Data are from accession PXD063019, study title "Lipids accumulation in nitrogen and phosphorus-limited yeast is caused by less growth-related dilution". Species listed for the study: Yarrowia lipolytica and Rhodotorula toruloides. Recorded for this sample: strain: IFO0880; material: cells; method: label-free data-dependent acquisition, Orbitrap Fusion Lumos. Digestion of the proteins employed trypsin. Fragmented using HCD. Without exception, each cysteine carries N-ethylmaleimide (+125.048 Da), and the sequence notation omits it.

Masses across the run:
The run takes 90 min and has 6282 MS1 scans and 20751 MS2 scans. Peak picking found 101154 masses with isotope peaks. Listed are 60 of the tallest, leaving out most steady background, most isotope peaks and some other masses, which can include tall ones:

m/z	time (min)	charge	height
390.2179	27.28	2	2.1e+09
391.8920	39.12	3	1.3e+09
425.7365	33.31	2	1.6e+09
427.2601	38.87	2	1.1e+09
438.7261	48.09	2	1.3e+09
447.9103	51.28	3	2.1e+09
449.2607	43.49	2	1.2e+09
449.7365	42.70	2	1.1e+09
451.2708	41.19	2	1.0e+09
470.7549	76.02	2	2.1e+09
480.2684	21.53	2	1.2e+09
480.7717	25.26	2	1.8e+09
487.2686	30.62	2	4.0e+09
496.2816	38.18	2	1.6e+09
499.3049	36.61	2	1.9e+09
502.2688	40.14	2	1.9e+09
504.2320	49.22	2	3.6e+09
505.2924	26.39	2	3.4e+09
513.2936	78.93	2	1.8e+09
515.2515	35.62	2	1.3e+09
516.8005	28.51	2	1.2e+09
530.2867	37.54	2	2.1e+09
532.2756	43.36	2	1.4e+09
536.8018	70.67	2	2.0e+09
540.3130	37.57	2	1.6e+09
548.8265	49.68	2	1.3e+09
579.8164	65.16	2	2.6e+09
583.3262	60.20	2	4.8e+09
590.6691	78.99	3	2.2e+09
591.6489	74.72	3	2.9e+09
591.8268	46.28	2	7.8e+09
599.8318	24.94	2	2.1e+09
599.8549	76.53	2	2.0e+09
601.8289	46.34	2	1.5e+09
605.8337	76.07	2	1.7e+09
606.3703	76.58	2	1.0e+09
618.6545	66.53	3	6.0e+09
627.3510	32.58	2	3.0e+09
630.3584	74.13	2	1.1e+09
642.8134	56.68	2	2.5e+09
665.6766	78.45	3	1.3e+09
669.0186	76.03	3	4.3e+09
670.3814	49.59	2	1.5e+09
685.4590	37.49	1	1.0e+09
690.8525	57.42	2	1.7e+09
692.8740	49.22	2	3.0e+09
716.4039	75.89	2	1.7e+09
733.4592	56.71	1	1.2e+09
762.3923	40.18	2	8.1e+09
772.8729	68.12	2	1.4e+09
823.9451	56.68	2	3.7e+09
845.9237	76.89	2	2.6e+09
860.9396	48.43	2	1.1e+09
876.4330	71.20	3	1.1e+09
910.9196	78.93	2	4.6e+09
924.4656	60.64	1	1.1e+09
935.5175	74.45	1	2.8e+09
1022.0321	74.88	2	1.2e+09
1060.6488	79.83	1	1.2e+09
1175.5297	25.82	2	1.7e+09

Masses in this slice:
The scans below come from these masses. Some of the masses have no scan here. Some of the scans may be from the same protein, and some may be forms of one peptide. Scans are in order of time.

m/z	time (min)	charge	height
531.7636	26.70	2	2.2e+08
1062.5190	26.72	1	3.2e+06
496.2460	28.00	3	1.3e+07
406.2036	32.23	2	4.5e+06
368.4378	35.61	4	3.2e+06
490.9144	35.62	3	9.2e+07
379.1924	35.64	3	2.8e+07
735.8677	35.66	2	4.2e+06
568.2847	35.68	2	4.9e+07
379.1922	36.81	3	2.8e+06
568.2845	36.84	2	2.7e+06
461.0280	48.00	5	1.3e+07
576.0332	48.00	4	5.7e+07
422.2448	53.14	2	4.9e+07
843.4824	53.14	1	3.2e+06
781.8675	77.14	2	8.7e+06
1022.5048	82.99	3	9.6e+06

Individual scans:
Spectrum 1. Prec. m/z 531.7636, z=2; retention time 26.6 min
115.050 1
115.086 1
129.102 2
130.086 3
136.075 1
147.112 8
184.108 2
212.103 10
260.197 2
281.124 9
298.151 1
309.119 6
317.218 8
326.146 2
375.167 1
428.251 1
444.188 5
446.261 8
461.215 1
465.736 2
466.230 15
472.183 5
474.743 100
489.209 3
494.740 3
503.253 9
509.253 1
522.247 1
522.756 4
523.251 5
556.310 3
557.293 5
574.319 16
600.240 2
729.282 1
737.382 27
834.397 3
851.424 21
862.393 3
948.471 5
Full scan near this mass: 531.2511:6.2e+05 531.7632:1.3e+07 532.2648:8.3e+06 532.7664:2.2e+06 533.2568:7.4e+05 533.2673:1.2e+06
Call: GGPNYQEGLK
P(correct): 99%
Peak identities: 115.050 -> b2, 129.102 -> y1-H2O, 130.086 -> y1-NH3, 136.075 -> imm. Y, 147.112 -> y1, 184.108 -> a3, 212.103 -> b3, 260.197 -> y2, 298.151 -> a4, 309.119 -> b4-NH3, 317.218 -> y3, 326.146 -> b4, 375.167 -> int. PNY, 428.251 -> y4-H2O, 446.261 -> y4, 461.215 -> a5, 465.736 -> y8-H2O²⁺, 466.230 -> y8-NH3²⁺, 472.183 -> b5-NH3, 474.743 -> y8²⁺, 489.209 -> b5, 494.740 -> y9-NH3²⁺, 503.253 -> y9²⁺, 522.756 -> prec-H2O²⁺, 523.251 -> prec-NH3²⁺, 556.310 -> y5-H2O, 557.293 -> y5-NH3, 574.319 -> y5, 600.240 -> b6-NH3, 729.282 -> b7-NH3, 737.382 -> y6, 834.397 -> y7-NH3, 851.424 -> y7, 948.471 -> y8

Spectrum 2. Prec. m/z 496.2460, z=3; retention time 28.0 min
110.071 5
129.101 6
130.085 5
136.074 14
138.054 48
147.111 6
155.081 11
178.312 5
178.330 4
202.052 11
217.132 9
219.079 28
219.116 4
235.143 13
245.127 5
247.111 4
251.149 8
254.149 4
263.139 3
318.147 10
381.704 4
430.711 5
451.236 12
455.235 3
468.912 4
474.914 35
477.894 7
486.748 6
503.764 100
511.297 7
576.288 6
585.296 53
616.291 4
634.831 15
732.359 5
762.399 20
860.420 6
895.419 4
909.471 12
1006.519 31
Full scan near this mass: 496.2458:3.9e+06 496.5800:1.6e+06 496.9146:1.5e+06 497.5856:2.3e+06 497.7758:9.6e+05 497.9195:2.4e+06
Call: AM(+15.99)VYPFGGHHVQK
P(correct): 99%
Peak identities: 110.071 -> imm. H, 129.101 -> y1-H2O, 130.085 -> y1-NH3, 136.074 -> imm. Y, 147.111 -> y1, 155.081 -> b2-CH4SO, 217.132 -> int. PF-CO, 219.079 -> b2, 219.116 -> int. M(+15.99)V-CO, 235.143 -> int. VY-CO, 245.127 -> int. PF, 247.111 -> int. M(+15.99)V, 254.149 -> b3-CH4SO, 263.139 -> int. VY, 318.147 -> b3, 381.704 -> y7²⁺, 455.235 -> y8²⁺, 474.914 -> prec-CH4SO³⁺, 503.764 -> y9²⁺, 511.297 -> y4, 585.296 -> y10²⁺, 634.831 -> y11²⁺, 762.399 -> y7, 909.471 -> y8, 1006.519 -> y9

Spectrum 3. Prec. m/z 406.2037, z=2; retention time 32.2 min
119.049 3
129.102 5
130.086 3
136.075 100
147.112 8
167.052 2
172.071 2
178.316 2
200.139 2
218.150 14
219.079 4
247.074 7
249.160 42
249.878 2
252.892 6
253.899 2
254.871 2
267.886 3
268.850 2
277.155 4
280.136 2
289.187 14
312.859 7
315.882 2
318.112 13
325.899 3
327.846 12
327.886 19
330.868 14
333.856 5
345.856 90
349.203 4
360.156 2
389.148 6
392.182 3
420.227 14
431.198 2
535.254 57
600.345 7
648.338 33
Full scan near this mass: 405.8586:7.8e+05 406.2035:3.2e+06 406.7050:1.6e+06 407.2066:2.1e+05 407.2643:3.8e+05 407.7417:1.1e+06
Call: YLDMAAK
P(correct): 99%
Peak identities: 129.102 -> y1-H2O, 130.086 -> y1-NH3, 136.075 -> imm. Y, 147.112 -> y1, 200.139 -> y2-H2O, 218.150 -> y2, 219.079 -> int. DM-CO, 247.074 -> int. DM, 249.160 -> a2, 277.155 -> b2, 289.187 -> y3, 318.112 -> int. DMA, 360.156 -> int. LDM, 389.148 -> int. DMAA, 392.182 -> b3, 420.227 -> y4, 431.198 -> int. LDMA, 535.254 -> y5, 648.338 -> y6

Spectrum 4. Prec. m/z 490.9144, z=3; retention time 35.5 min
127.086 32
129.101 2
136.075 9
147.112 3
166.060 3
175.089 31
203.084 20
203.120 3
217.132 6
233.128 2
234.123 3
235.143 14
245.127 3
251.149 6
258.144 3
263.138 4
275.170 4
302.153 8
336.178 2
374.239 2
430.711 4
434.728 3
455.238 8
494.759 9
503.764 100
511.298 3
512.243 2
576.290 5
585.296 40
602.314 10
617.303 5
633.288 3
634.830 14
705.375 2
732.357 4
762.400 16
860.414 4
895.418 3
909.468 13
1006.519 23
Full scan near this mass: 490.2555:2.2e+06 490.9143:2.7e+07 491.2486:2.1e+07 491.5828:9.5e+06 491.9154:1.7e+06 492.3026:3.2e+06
Against scan 2, this peptide measures about 15.99 Da lighter. The peaks in common include scan 2's y4, y7, y8, y8²⁺, y9, y9²⁺, y10²⁺ and y11²⁺. Shifted by that mass: that scan's b2 to 203.084, b3 to 302.153.
Call: AMVYPFGGHHVQK
P(correct): 99%
Peak identities: 129.101 -> y1-H2O, 136.075 -> imm. Y, 147.112 -> y1, 175.089 -> a2, 203.084 -> b2, 217.132 -> int. PF-CO, 235.143 -> int. VY-CO, 245.127 -> int. PF, 258.144 -> y2-NH3, 263.138 -> int. VY, 275.170 -> y2, 302.153 -> b3, 374.239 -> y3, 455.238 -> y8²⁺, 503.764 -> y9²⁺, 511.298 -> y4, 585.296 -> y10²⁺, 633.288 -> int. PFGGHH, 634.830 -> y11²⁺, 705.375 -> y6, 762.400 -> y7, 909.468 -> y8, 1006.519 -> y9

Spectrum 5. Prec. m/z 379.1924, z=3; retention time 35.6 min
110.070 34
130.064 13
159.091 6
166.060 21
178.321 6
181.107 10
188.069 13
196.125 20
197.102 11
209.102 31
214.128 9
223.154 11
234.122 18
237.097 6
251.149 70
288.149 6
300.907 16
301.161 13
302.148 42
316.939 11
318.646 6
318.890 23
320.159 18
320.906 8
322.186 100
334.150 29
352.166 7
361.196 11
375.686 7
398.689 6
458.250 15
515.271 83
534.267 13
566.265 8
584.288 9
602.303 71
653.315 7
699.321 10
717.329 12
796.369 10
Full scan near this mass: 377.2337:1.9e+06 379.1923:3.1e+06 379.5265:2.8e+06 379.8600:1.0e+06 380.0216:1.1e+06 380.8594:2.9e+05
Call: IHAPDSGRPW
P(correct): 99%
Peak identities: 110.070 -> imm. H, 159.091 -> imm. W, 181.107 -> int. HA-CO, 209.102 -> int. HA, 214.128 -> int. GR, 223.154 -> a2, 251.149 -> b2, 301.161 -> int. SGR, 302.148 -> y2, 322.186 -> b3, 398.689 -> y7-H2O²⁺, 458.250 -> y3, 515.271 -> y4, 534.267 -> b5, 584.288 -> y5-H2O, 602.303 -> y5, 699.321 -> y6-H2O, 717.329 -> y6, 796.369 -> y7-H2O

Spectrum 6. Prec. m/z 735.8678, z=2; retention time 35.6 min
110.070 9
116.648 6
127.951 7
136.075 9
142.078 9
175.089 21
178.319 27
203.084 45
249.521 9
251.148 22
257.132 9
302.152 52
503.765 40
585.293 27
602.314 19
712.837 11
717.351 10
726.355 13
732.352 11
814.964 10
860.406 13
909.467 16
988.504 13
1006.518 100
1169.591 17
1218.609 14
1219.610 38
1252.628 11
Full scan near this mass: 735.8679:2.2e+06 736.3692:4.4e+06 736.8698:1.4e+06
Same neutral mass as scan 4, at another charge and at about the same time. The peaks in common include scan 4's b2, b3, y8, y9, y9²⁺ and y10²⁺.
Call: AMVYPFGGHHVQK
P(correct): 85%
Not ruled out: another sequence or form 15%
Peak identities: 110.070 -> imm. H, 136.075 -> imm. Y, 175.089 -> a2, 203.084 -> b2, 302.152 -> b3, 503.765 -> y9²⁺, 585.293 -> y10²⁺, 909.467 -> y8, 1006.518 -> y9, 1169.591 -> y10

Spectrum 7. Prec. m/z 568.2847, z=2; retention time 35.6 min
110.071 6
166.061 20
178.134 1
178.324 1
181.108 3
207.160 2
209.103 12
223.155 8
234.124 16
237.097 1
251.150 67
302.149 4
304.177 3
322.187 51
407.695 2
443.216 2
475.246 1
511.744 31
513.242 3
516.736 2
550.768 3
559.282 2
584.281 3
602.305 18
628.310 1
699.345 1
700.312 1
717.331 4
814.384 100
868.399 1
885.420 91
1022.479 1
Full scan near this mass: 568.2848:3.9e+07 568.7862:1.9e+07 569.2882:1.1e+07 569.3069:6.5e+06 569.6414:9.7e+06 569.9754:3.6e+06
Same neutral mass as scan 5, in a different charge state and at about the same time. Recurring here: scan 5's b2, b3, y2, y5 and y6.
Call: IHAPDSGRPW
P(correct): 99%
Peak identities: 110.071 -> imm. H, 181.108 -> int. HA-CO, 209.103 -> int. HA, 223.155 -> a2, 251.150 -> b2, 302.149 -> y2, 304.177 -> b3-H2O, 322.187 -> b3, 407.695 -> y7²⁺, 443.216 -> y8²⁺, 511.744 -> y9²⁺, 513.242 -> int. PDSGR, 559.282 -> prec-H2O²⁺, 602.305 -> y5, 717.331 -> y6, 814.384 -> y7, 868.399 -> y8-NH3, 885.420 -> y8, 1022.479 -> y9

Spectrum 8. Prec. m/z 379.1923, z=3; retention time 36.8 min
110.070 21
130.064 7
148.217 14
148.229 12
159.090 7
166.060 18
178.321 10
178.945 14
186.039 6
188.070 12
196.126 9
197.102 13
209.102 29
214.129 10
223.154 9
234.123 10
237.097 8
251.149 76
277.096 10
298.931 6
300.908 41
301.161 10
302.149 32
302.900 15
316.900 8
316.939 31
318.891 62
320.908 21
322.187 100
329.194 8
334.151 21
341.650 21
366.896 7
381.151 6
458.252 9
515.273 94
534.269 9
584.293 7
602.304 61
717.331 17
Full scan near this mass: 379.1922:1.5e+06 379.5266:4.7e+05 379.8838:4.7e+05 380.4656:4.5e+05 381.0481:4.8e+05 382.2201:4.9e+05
Same neutral mass as scan 7, at another charge. Recurring here: scan 7's b2, b3, y2, y5 and y6.
Call: IHAPDSGRPW
P(correct): 99%
Peak identities: 110.070 -> imm. H, 159.090 -> imm. W, 209.102 -> int. HA, 214.129 -> int. GR, 223.154 -> a2, 251.149 -> b2, 301.161 -> int. SGR, 302.149 -> y2, 322.187 -> b3, 458.252 -> y3, 515.273 -> y4, 534.269 -> b5, 584.293 -> y5-H2O, 602.304 -> y5, 717.331 -> y6

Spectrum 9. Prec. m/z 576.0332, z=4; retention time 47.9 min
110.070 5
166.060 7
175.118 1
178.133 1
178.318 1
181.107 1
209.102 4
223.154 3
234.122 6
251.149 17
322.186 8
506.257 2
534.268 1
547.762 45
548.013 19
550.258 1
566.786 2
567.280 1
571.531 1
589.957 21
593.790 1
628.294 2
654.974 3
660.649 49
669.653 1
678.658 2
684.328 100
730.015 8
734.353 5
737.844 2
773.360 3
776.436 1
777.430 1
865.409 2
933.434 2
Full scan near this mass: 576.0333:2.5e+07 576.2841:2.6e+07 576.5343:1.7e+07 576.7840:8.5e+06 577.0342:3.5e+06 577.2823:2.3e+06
Relative to scan 5, the neutral mass is about 1165.55 Da heavier. The peaks in common include scan 5's b2, b3 and b5.
Call: IHAPDSGRPWYRPFDETTR
P(correct): 99%
Peak identities: 110.070 -> imm. H, 175.118 -> y1, 181.107 -> int. HA-CO, 209.102 -> int. HA, 223.154 -> a2, 251.149 -> b2, 322.186 -> b3, 506.257 -> y4, 534.268 -> b5, 547.762 -> y18⁴⁺, 548.013 -> y18⁴⁺ iso1, 571.531 -> prec-H2O⁴⁺, 589.957 -> y14³⁺, 628.294 -> y15³⁺, 660.649 -> y16³⁺, 684.328 -> y17³⁺, 730.015 -> y18³⁺, 734.353 -> y11²⁺, 865.409 -> y7, 933.434 -> y15-NH3²⁺

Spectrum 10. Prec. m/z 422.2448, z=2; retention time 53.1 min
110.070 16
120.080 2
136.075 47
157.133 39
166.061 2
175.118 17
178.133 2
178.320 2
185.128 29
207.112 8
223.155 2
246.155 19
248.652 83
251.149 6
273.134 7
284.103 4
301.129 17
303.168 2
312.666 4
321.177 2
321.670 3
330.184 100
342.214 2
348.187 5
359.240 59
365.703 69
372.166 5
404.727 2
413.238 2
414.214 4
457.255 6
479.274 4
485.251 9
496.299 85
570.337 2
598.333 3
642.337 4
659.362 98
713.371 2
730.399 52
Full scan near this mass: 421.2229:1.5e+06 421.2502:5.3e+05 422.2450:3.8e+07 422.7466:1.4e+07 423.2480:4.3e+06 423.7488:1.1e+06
Call: LAYHLAR
P(correct): 99%
Peak identities: 110.070 -> imm. H, 136.075 -> imm. Y, 157.133 -> a2, 175.118 -> y1, 185.128 -> b2, 223.155 -> int. HL-CO, 246.155 -> y2, 248.652 -> y4²⁺, 251.149 -> int. HL, 273.134 -> int. YH-CO, 301.129 -> int. YH, 321.670 -> y5-NH3²⁺, 330.184 -> y5²⁺, 342.214 -> y3-NH3, 348.187 -> b3, 359.240 -> y3, 365.703 -> y6²⁺, 372.166 -> int. AYH, 413.238 -> prec-H2O²⁺, 414.214 -> int. YHL, 457.255 -> a4, 479.274 -> y4-NH3, 485.251 -> b4, 496.299 -> y4, 570.337 -> a5, 598.333 -> b5, 642.337 -> y5-NH3, 659.362 -> y5, 713.371 -> y6-NH3, 730.399 -> y6

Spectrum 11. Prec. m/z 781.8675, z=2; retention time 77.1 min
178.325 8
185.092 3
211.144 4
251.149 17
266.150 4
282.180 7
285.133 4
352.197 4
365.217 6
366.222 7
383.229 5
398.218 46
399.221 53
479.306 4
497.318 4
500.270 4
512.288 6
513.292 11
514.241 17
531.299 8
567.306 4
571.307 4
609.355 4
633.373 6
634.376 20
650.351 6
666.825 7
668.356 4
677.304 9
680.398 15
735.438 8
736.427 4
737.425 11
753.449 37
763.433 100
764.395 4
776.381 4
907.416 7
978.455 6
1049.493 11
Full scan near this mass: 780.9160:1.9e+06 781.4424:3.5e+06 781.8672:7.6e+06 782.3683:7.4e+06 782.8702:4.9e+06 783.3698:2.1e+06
Call: ETPSVAAMVYPFGGH
P(correct): 85%
Not ruled out: another sequence or form 15%
Peak identities: 514.241 -> b5, 666.825 -> y13²⁺, 677.304 -> y6, 776.381 -> y7, 907.416 -> y8, 978.455 -> y9, 1049.493 -> b10

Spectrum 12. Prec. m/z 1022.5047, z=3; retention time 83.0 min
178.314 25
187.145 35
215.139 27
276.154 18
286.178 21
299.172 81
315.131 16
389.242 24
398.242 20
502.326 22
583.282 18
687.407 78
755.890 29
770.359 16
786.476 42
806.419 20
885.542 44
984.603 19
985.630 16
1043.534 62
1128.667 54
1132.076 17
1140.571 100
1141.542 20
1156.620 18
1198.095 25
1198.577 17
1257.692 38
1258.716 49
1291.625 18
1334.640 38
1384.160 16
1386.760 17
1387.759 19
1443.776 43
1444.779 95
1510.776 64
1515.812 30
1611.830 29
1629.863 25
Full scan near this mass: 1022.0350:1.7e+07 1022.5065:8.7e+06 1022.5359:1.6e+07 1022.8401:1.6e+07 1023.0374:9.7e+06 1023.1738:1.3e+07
Call: VAQVSWDPETNQVTPDAALPHWVFTEK
P(correct): 90%
Peak identities: 276.154 -> y2, 299.172 -> b3, 398.242 -> b4, 755.890 -> y13²⁺, 806.419 -> y14²⁺, 1043.534 -> y8, 1140.571 -> y20²⁺, 1156.620 -> y9, 1198.095 -> y21²⁺, 1334.640 -> y23²⁺, 1510.776 -> y13, 1611.830 -> y14
Probably mixed in: TIAENAGEEGSVVVGQLLEK, charge 2, m/z 1022.03; its peaks: 215.139 -> b2, 286.178 -> b3, 389.242 -> y3, 502.326 -> y4, 687.407 -> y6, 786.476 -> y7, 885.542 -> y8, 1128.667 -> y11, 1386.760 -> y13, 1443.776 -> y14

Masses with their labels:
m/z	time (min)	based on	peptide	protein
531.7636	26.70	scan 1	GGPNYQEGLK	ATP-citrate synthase (A0A0K3CJ29)
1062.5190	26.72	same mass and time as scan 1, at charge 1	GGPNYQEGLK	ATP-citrate synthase (A0A0K3CJ29)
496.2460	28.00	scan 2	AM(+15.99)VYPFGGHHVQK	ATP-citrate synthase (A0A0K3CJ29)
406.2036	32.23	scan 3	YLDMAAK	ATP-citrate synthase (A0A0K3CJ29)
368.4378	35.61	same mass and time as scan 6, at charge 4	AMVYPFGGHHVQK	ATP-citrate synthase (A0A0K3CJ29)
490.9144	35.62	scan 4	AMVYPFGGHHVQK	ATP-citrate synthase (A0A0K3CJ29)
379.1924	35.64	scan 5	IHAPDSGRPW	ATP-citrate synthase (A0A0K3CJ29)
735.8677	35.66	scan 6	AMVYPFGGHHVQK	ATP-citrate synthase (A0A0K3CJ29)
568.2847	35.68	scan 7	IHAPDSGRPW	ATP-citrate synthase (A0A0K3CJ29)
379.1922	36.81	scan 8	IHAPDSGRPW	ATP-citrate synthase (A0A0K3CJ29)
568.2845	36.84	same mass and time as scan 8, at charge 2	IHAPDSGRPW	ATP-citrate synthase (A0A0K3CJ29)
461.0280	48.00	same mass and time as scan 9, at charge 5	IHAPDSGRPWYRPFDETTR	ATP-citrate synthase (A0A0K3CJ29)
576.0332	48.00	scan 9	IHAPDSGRPWYRPFDETTR	ATP-citrate synthase (A0A0K3CJ29)
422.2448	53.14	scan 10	LAYHLAR	ATP-citrate synthase (A0A0K3CJ29)
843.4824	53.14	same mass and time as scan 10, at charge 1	LAYHLAR	ATP-citrate synthase (A0A0K3CJ29)
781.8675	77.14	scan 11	ETPSVAAMVYPFGGH	ATP-citrate synthase (A0A0K3CJ29)
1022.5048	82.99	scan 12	VAQVSWDPETNQVTPDAALPHWVFTEK	ATP-citrate synthase (A0A0K3CJ29)

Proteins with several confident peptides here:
- Scans 1, 2, 3, 4, 5, 6, 7, 8, 9, 10, 11 and 12: 8 peptides of ATP-citrate synthase (FGENESH: predicted gene_11.31, A0A0K3CJ29). These scans cover residues 15-21, 42-68, 236-242, 429-438, 530-548 and 572-590 of its 1157 residues.